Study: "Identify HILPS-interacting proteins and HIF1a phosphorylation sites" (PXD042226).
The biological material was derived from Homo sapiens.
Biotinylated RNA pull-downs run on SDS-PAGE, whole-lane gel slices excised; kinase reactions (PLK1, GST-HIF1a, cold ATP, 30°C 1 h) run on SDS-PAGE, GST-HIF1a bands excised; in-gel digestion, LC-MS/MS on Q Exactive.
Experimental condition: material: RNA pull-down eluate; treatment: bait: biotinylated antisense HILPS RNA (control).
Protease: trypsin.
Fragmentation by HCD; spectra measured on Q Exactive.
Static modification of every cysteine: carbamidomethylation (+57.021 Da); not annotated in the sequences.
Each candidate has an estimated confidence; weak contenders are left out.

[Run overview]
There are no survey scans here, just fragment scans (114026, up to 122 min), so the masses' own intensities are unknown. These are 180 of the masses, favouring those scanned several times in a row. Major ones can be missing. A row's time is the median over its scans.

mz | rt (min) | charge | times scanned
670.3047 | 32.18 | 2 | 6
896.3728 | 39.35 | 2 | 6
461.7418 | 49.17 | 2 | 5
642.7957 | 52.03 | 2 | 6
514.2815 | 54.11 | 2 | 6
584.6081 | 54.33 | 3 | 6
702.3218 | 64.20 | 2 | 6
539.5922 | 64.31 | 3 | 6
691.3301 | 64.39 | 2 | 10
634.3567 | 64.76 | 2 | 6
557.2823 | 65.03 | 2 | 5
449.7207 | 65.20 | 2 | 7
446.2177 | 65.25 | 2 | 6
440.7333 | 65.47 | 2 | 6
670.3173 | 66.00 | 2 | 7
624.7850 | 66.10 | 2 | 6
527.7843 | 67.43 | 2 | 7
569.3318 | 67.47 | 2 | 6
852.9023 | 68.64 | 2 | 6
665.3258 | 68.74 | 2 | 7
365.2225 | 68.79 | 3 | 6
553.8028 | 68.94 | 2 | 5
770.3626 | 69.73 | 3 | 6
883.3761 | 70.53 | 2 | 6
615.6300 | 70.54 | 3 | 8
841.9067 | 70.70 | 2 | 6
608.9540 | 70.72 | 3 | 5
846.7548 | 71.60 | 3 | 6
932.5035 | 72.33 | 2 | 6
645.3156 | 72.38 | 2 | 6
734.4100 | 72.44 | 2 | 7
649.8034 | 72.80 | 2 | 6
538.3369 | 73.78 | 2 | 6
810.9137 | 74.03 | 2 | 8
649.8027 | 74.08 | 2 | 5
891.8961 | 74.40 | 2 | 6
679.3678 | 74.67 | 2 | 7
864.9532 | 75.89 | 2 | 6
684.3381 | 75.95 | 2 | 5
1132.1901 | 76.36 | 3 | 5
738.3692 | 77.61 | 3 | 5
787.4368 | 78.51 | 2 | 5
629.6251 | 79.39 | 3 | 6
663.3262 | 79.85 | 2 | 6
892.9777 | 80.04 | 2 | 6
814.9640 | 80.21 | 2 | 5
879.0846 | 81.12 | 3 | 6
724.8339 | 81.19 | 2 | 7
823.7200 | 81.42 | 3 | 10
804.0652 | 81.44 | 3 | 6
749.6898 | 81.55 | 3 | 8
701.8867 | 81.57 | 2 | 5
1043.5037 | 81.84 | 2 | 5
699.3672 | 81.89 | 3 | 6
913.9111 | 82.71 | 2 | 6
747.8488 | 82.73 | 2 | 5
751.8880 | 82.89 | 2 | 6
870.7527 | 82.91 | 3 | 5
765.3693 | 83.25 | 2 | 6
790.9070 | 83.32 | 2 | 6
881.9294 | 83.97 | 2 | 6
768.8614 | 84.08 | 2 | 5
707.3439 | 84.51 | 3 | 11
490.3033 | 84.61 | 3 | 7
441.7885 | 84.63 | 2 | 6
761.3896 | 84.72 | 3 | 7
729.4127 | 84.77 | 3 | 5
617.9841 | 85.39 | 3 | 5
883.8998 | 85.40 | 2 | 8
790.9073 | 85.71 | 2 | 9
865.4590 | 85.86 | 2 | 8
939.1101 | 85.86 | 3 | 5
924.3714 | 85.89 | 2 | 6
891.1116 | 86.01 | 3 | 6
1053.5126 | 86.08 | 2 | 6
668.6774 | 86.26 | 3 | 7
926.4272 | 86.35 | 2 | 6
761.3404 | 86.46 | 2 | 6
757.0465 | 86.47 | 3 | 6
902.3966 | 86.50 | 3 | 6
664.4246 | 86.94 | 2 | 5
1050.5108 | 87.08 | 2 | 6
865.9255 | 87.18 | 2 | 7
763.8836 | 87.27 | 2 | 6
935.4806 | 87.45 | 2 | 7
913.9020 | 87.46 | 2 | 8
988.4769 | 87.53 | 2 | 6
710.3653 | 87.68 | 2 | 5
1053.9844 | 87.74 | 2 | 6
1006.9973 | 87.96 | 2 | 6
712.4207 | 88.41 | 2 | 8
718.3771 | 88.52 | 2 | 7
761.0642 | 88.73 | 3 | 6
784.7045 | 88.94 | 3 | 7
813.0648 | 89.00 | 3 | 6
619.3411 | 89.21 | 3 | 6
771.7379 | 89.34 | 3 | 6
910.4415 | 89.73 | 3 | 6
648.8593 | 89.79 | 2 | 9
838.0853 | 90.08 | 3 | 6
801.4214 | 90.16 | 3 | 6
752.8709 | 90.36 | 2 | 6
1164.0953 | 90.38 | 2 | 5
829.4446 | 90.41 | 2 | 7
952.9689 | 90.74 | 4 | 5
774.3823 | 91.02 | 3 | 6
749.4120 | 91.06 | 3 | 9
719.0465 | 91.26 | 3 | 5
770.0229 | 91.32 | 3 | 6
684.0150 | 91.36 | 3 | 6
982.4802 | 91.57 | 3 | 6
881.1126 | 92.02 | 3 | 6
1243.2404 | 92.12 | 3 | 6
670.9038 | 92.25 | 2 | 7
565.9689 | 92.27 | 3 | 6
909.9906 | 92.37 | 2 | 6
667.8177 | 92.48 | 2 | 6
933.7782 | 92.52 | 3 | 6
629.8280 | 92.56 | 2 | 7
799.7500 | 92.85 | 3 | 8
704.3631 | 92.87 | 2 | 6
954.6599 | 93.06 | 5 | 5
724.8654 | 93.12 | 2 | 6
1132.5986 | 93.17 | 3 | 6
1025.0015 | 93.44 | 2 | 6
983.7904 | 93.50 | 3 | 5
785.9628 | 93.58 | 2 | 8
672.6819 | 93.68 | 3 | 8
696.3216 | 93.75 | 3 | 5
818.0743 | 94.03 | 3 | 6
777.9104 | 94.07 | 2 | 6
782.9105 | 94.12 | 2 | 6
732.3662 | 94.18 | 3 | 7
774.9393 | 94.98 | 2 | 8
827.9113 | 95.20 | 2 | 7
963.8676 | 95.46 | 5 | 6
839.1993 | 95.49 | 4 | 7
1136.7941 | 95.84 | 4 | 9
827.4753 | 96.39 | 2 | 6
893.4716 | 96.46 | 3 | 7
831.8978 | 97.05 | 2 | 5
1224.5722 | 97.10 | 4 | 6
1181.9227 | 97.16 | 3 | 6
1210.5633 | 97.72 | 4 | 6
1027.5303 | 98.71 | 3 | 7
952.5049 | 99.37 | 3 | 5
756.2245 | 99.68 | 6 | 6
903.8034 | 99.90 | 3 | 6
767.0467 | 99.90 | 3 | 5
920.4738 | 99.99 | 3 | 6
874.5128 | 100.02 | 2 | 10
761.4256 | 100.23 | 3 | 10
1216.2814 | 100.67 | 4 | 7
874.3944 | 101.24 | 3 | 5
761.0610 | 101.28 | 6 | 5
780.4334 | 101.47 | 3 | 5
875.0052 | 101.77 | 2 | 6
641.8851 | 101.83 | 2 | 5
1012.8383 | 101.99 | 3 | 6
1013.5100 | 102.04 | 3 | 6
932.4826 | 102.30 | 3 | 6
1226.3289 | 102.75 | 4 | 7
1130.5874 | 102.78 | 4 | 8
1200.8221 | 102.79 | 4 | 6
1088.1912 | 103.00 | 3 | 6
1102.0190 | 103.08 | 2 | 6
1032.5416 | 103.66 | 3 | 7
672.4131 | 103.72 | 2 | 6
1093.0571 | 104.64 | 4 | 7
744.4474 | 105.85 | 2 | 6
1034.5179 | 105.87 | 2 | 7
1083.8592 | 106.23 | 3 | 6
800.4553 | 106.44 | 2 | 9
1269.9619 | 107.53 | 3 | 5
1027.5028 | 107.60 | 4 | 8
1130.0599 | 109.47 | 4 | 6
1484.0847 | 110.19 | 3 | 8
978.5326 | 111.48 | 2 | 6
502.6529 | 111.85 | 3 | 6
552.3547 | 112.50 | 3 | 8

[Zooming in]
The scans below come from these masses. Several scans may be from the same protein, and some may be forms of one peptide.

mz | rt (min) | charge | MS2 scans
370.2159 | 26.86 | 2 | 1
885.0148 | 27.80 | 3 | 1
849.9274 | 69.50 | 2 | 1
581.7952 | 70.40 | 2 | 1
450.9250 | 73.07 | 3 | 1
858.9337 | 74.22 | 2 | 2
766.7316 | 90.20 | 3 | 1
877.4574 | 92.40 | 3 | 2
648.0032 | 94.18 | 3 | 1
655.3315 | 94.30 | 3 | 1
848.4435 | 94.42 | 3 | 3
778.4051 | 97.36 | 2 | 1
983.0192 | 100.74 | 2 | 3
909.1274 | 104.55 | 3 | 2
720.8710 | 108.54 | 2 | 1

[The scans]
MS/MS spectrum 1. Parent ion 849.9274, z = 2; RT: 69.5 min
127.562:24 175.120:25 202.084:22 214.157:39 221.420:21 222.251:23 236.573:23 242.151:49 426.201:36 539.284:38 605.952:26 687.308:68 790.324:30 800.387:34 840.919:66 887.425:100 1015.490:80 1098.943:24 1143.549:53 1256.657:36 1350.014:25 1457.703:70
Candidate peptides:
  QISNLQQSISD(-h2o)AEQR: 60%
  QISNLQQSIS(-h2o)DAEQR: 15%
  QISNLQQSISDAE(-h2o)QR: 10%
Too few site-determining ions to place the modification firmly.
Protein: Keratin, type II cytoskeletal 1 (KRT1, P04264) (or a close relative), a common contaminant
Matched peaks for the leading candidate:
y1: 175.120
int(SN): 202.084
a2: 214.157
b2: 242.151
b4-17: 426.201
b5-17: 539.284
y6: 687.308
y7: 800.387
precursor-18(2+): 840.919
y8: 887.425
y9: 1015.490
y10: 1143.549
y13: 1457.703

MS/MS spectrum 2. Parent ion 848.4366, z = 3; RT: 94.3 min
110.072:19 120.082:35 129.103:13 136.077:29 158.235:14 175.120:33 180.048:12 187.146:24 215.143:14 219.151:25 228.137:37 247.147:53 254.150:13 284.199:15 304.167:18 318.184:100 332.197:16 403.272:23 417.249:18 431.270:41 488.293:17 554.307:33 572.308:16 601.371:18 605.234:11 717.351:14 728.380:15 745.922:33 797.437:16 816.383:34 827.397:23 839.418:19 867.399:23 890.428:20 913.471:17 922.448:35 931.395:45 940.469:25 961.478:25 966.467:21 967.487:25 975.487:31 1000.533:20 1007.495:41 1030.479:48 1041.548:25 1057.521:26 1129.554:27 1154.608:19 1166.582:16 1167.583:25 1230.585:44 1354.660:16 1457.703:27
Candidate peptides:
  VFALVGLGAGNSGGLTVVDM(ox)DHIER: 99%
Protein: Ubiquitin-like modifier-activating enzyme 7 (UBA7, P41226)
Matched peaks:
Imm-H: 110.072
Imm-F: 120.082
y1: 175.120
int(LT-28): 187.146
int(LT): 215.143
a2: 219.151
int(GLG): 228.137
b2: 247.147
int(ALV): 284.199
y2: 304.167
b3: 318.184
int(FAL): 332.197
a4: 403.272
y3: 417.249
b4: 431.270
y4: 554.307
y6: 816.383
y7-64: 867.399
y18(2+): 922.448
y7: 931.395
y8-64: 966.467
y20(2+): 1007.495
y8: 1030.479
y9: 1129.554
y10: 1230.585
y13: 1457.703

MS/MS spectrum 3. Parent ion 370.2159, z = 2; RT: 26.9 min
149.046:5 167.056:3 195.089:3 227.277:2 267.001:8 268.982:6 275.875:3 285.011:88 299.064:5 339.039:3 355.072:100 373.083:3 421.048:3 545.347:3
Candidate peptides:
  GHSLLGR: 60%
Protein: Isoform 2 of F-box only protein 44 (FBXO44, Q9H4M3-2), if the peptide is right
Matched peaks:
b2: 195.089
y5: 545.347

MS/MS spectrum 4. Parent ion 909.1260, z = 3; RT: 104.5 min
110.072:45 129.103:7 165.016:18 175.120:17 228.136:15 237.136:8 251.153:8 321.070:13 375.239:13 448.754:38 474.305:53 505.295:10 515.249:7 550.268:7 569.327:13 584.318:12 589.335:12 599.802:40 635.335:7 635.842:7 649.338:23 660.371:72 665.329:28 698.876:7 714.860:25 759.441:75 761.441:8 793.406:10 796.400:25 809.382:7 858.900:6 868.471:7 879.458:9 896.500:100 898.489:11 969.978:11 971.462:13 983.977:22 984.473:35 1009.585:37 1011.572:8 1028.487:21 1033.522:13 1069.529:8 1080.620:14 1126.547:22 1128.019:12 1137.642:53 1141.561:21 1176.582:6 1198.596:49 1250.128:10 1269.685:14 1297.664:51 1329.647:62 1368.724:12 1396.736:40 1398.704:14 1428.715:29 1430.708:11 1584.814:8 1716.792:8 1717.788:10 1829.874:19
Candidate peptides:
  IHSGEKPYVCKECGKAFTQSTGLK: 60%
Protein: Zinc finger protein 846 (ZNF846, Q147U1), if the peptide is right
Matched peaks:
Imm-H: 110.072
y1-18: 129.103
b2: 251.153
y11(2+): 569.327
y12(2+): 649.338
b12(2+): 714.860
y10: 1080.620
y11: 1137.642
y12: 1297.664
b12: 1428.715

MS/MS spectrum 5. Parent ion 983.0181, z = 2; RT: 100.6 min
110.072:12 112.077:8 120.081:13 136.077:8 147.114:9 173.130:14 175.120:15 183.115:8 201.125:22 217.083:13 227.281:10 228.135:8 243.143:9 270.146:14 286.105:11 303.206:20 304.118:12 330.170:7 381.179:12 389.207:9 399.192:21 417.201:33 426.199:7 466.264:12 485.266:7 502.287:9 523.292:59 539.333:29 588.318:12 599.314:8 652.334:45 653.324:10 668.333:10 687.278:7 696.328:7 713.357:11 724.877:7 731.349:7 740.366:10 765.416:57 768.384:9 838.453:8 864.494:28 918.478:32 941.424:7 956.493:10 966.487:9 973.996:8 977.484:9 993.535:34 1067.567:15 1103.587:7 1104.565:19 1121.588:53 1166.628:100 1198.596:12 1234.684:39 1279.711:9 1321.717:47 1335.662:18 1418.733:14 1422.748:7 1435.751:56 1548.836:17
Candidate peptides:
  LSSELNSLQEVLEGYKR: 99%
Matched peaks:
Imm-Y: 136.077
a2: 173.130
y1: 175.120
b2-18: 183.115
b2: 201.125
int(SE): 217.083
int(LN): 228.135
b3-18: 270.146
b4-18: 399.192
b4: 417.201
y4: 523.292
y5: 652.334
b7-18: 713.357
b7: 731.349
y6: 765.416
y7: 864.494
precursor-18(2+): 973.996
y8: 993.535
y9-18: 1103.587
y9-17: 1104.565
y9: 1121.588
y10: 1234.684
y11: 1321.717
y12-17: 1418.733
y12: 1435.751
y13: 1548.836

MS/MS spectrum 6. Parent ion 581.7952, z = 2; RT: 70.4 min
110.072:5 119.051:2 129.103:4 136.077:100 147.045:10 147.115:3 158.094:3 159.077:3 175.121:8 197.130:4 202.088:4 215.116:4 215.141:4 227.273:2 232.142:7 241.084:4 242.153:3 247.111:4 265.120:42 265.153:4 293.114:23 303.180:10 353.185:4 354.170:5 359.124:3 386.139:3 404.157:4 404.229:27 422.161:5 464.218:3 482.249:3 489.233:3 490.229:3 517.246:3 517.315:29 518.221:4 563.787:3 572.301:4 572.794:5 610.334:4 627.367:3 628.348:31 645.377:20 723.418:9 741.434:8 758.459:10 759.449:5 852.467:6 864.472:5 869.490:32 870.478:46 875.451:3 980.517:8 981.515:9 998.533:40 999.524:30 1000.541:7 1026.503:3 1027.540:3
Candidate peptides: unassigned

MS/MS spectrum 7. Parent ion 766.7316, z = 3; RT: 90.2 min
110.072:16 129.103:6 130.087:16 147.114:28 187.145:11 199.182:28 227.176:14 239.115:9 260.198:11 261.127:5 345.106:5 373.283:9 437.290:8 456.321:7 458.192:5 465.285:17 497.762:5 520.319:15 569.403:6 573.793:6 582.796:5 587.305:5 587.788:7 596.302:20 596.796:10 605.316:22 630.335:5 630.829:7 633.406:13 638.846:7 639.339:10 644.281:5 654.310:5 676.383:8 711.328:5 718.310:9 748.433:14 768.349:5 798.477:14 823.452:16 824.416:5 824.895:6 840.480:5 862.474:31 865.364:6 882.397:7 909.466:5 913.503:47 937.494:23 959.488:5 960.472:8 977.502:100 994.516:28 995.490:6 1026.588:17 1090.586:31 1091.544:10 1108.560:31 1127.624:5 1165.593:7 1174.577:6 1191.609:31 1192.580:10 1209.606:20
Candidate peptides:
  N(deam)GILASPQSAPGNLDNSKSGEIK: 60%
  NGILASPQSAPGNLDNSKSGEIK picked at isotope +1: 25%
A deamidated peptide is hard to tell from a heavier isotope of the unmodified one.
Protein: Isoform 2 of Sodium bicarbonate cotransporter 3 (SLC4A7, Q9Y6M7-2) (or a close relative)
Matched peaks for the leading candidate:
y1-18: 129.103
y1-17: 130.087
y1: 147.114
y2: 260.198
y7: 748.433
y8: 862.474
y9-18: 959.488
y9-17: 960.472
y9: 977.502
y10: 1090.586

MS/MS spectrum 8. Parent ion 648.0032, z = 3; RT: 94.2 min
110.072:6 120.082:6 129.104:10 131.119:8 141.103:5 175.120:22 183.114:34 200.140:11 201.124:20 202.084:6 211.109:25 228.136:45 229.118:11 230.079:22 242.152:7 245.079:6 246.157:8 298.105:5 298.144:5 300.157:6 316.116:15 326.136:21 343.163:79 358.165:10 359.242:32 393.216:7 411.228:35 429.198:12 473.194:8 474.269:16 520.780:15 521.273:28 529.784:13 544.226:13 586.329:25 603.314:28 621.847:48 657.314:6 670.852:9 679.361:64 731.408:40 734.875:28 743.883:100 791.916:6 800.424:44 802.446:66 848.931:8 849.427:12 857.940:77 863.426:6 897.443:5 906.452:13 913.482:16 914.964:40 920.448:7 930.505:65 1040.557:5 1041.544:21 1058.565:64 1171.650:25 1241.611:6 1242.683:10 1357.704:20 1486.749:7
Candidate peptides:
  LNDLEDALQQAKEDLAR: 99%
Protein: Keratin, type II cytoskeletal 1 (KRT1, P04264) (or a close relative), a common contaminant
Matched peaks:
y1: 175.120
a2: 200.140
int(DL-28): 201.124
int(ND-28): 202.084
b2-17: 211.109
b2: 228.136
int(DL): 229.118
int(ND): 230.079
int(LQ): 242.152
int(ED): 245.079
y2: 246.157
int(EDA-18): 298.105
int(DAL): 300.157
int(EDA): 316.116
b3-17: 326.136
b3: 343.163
int(DLE): 358.165
y3: 359.242
y7-17(2+): 393.216
int(LEDA): 429.198
int(DLED): 473.194
y4: 474.269
y9-18(2+): 520.780
y9-17(2+): 521.273
y9(2+): 529.784
y10(2+): 586.329
y5: 603.314
y11(2+): 621.847
y12-17(2+): 670.852
y12(2+): 679.361
y6: 731.408
b13(2+): 734.875
y13(2+): 743.883
y14-17(2+): 791.916
y14(2+): 800.424
y7: 802.446
b15(2+): 848.931
y15-17(2+): 849.427
y15(2+): 857.940
y16-17(2+): 906.452
y8-17: 913.482
y16(2+): 914.964
y8: 930.505
y9-18: 1040.557
y9-17: 1041.544
y9: 1058.565
y10: 1171.650
y11: 1242.683
y12: 1357.704
y13: 1486.749

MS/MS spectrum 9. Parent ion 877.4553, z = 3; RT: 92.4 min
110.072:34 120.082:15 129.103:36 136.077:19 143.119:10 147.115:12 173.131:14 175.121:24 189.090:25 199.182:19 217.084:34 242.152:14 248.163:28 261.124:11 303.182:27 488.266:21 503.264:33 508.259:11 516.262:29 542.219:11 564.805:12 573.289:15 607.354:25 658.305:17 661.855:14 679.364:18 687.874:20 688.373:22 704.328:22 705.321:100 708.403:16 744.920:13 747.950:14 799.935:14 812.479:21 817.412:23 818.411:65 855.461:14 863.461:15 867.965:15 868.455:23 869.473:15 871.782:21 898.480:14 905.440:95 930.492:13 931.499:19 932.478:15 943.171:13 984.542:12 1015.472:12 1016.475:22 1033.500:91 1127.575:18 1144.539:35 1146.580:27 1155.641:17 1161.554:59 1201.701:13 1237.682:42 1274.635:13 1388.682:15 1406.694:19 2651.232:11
Candidate peptides:
  SEIDNVKKQISNLQQSISDAEQR: 99%
Protein: Keratin, type II cytoskeletal 1 (KRT1, P04264) (or a close relative), a common contaminant
Matched peaks:
y1: 175.121
a2: 189.090
b2: 217.084
int(QI): 242.152
y2: 303.182
y4: 503.264
b5-17: 542.219
b6: 658.305
y6: 705.321
y7: 818.411
b15(2+): 863.461
precursor-17(3+): 871.782
b16-17(2+): 898.480
y8: 905.440
y9-18: 1015.472
y9-17: 1016.475
y9: 1033.500
y10-17: 1144.539
b10: 1155.641
y10: 1161.554
y11: 1274.635
y12: 1388.682

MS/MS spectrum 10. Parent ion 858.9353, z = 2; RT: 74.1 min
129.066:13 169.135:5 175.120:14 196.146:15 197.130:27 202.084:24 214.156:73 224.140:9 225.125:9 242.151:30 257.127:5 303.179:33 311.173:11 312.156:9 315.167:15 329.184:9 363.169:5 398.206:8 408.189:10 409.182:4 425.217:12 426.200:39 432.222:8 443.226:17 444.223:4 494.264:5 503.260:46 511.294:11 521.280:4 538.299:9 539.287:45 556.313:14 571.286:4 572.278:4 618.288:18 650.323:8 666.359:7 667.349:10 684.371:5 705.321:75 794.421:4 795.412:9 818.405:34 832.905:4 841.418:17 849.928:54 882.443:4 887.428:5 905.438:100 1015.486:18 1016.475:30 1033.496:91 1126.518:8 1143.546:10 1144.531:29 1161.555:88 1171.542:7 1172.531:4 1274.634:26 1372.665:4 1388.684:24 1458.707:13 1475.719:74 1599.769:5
Compared with scan 9, this peptide measures about 913.49 Da lighter. The peaks in common include that scan's y4, y6, y7, y8, y9, y10, y11 and y12. Shifted by that mass: that scan's b10 to 242.151 (b2 here).
Candidate peptides:
  QISNLQQSISDAEQR: 99%
Protein: Keratin, type II cytoskeletal 1 (KRT1, P04264) (or a close relative), a common contaminant
Matched peaks:
y1: 175.120
int(SN): 202.084
a2: 214.156
b2-18: 224.140
b2-17: 225.125
b2: 242.151
int(QQ): 257.127
y2: 303.179
b3-18: 311.173
b3-17: 312.156
int(ISN): 315.167
b3: 329.184
b4-18: 425.217
b4-17: 426.200
y3: 432.222
b4: 443.226
y4: 503.260
b5-18: 538.299
b5-17: 539.287
b5: 556.313
y10-18(2+): 572.278
y5: 618.288
b6-18: 666.359
b6-17: 667.349
b6: 684.371
y6: 705.321
b7-18: 794.421
b7-17: 795.412
y7: 818.405
precursor-18(2+): 849.928
b8-17: 882.443
y8-18: 887.428
y8: 905.438
y9-18: 1015.486
y9-17: 1016.475
y9: 1033.496
y10-18: 1143.546
y10-17: 1144.531
y10: 1161.555
y11: 1274.634
y12: 1388.684
y13: 1475.719

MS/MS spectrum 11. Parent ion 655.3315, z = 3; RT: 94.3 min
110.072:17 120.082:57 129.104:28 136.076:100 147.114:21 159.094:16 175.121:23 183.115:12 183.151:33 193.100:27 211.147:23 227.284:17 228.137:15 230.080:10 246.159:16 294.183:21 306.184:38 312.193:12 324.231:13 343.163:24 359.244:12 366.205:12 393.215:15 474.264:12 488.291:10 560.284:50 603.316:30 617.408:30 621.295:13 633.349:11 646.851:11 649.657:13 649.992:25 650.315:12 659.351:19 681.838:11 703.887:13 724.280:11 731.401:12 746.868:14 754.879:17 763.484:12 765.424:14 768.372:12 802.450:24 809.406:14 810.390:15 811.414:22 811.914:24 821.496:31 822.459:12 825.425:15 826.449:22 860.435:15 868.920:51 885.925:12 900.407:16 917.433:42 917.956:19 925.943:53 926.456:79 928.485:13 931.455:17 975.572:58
Relative to scan 8, the neutral mass is about 21.98 Da heavier. The peaks in common include scan 8's b3, y1, y2, y3, y4, y5, y6 and y7. Moved by the same mass, divided by the ion's charge: that scan's y13(2+) to 754.879, y14(2+) to 811.414, y15(2+) to 868.920, y16(2+) to 925.943.
Candidate peptides:
  LNDLEDALQQAKEDLAR + a sodium ion in place of a proton (+21.982 Da) (site open): 90%
Protein: Keratin, type II cytoskeletal 1 (KRT1, P04264) (or a close relative), a common contaminant
Matched peaks:
y1: 175.121
b2: 228.137
y2: 246.159
b3: 343.163
y3: 359.244
y6(2+): 366.205
y7-17(2+): 393.215
y4: 474.264
y5: 603.316
precursor-17(3+): 649.657
precursor-17(3+) isotope: 649.992
y6: 731.401
y13(2+): 754.879
y7: 802.450
y14(2+): 811.414
y14(2+) isotope: 811.914
y15-17(2+): 860.435
y15(2+): 868.920
y16-17(2+): 917.433
y16(2+): 925.943

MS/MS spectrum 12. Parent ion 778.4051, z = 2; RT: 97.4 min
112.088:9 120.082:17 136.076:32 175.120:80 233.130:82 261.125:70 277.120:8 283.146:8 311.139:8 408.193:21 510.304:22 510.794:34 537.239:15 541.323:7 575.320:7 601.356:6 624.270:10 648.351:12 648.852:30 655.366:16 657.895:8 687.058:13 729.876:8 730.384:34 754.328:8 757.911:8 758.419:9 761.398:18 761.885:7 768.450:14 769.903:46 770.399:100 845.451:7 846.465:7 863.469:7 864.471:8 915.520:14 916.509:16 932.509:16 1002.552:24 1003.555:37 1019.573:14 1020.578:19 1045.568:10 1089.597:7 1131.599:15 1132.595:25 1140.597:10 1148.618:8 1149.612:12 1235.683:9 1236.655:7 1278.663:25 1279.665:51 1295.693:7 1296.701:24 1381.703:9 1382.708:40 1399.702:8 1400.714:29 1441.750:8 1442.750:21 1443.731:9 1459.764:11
Candidate peptides:
  PYFESFINNLRR: 99%
Protein: Keratin, type II cytoskeletal 1 (KRT1, P04264) (or a close relative), a common contaminant
Matched peaks:
Imm-R-17: 112.088
Imm-F: 120.082
Imm-Y: 136.076
y1: 175.120
a2: 233.130
b2: 261.125
int(FE): 277.120
int(YF-28): 283.146
int(YF): 311.139
b3: 408.193
y8(2+): 510.304
b4: 537.239
y4-17: 541.323
b5: 624.270
y10(2+): 648.351
y5-17: 655.366
y11(2+): 729.876
y6-17: 768.450
precursor-17(2+): 769.903
y7-17: 915.520
y8-17: 1002.552
y8: 1019.573
y9-17: 1131.599
y9: 1148.618
y10-17: 1278.663
y10: 1295.693
b11: 1381.703
y11-17: 1441.750

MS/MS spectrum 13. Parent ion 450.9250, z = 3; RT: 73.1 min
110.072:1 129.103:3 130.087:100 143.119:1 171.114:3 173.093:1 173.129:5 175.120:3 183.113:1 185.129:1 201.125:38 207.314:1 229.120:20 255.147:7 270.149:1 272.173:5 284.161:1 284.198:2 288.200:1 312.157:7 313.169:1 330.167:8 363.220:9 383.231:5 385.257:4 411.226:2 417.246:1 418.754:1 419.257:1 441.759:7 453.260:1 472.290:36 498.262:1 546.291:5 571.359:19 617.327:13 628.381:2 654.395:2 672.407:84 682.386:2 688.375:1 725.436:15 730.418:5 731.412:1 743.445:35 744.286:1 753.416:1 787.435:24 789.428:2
Candidate peptides:
  LGLM(ox)PPPEPKVR picked at isotope +1: 30%
Protein: U4/U6 small nuclear ribonucleoprotein Prp3 (PRPF3, O43395), if the peptide is right
Matched peaks:
a2: 143.119
b2: 171.114
y1: 175.120
b3: 284.198
y6(2+): 363.220
y3-17: 385.257
y5: 628.381
y6: 725.436
b8-64: 787.435

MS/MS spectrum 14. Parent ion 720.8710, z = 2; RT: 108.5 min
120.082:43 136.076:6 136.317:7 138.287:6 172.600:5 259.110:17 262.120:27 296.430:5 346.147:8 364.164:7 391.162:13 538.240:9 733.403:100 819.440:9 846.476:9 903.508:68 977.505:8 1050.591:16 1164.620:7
Candidate peptides:
  FGEGFGNCKILAK: 70%
Protein: Dynein axonemal heavy chain 2 (DNAH2, Q9P225), if the peptide is right
Matched peaks:
Imm-F: 120.082
int(GFG): 262.120
b4: 391.162
b5: 538.240
y7: 846.476
y8: 903.508
y9: 1050.591

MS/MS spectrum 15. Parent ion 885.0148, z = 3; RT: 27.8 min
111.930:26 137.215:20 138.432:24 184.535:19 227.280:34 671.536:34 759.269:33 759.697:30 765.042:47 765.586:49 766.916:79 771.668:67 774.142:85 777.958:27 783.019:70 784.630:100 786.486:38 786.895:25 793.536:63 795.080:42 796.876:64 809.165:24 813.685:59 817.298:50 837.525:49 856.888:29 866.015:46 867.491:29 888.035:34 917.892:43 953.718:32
Candidate peptides: unidentified

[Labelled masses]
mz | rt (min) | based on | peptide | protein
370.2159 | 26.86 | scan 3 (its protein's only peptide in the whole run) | GHSLLGR (uncertain) | FBXO44, if the peptide is right (rests on one peptide)
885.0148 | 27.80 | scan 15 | not assigned | -
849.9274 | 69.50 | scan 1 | QISNLQQSISD(-h2o)AEQR (site uncertain) | KRT1 (or a close relative), a contaminant
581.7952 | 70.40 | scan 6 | not assigned | -
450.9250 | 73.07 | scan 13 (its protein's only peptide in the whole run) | LGLM(ox)PPPEPKVR picked at isotope +1 (only a guess) | PRPF3, if the peptide is right (rests on one peptide)
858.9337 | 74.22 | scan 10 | QISNLQQSISDAEQR | KRT1 (or a close relative), a contaminant
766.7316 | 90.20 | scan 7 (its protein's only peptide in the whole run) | N(deam)GILASPQSAPGNLDNSKSGEIK (uncertain) | SLC4A7 (or a close relative) (rests on one peptide)
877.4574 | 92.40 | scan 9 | SEIDNVKKQISNLQQSISDAEQR | KRT1 (or a close relative), a contaminant
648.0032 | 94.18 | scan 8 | LNDLEDALQQAKEDLAR | KRT1 (or a close relative), a contaminant
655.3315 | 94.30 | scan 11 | LNDLEDALQQAKEDLAR, carrying a sodium ion in place of a proton (+21.982 Da) at an undetermined site | KRT1 (or a close relative), a contaminant
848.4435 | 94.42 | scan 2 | VFALVGLGAGNSGGLTVVDM(ox)DHIER | UBA7
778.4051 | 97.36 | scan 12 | PYFESFINNLRR | KRT1 (or a close relative), a contaminant
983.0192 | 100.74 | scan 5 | LSSELNSLQEVLEGYKR | -
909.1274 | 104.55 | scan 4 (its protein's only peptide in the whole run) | IHSGEKPYVCKECGKAFTQSTGLK (uncertain) | ZNF846, if the peptide is right (rests on one peptide)
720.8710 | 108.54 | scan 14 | FGEGFGNCKILAK (uncertain) | DNAH2, if the peptide is right

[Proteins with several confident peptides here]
- Scans 1, 8, 9, 10, 11 and 12: 4 peptides of Keratin, type II cytoskeletal 1 (KRT1, P04264), a common contaminant. These scans cover residues 229-240, 410-432 and 444-460 of its 644 residues.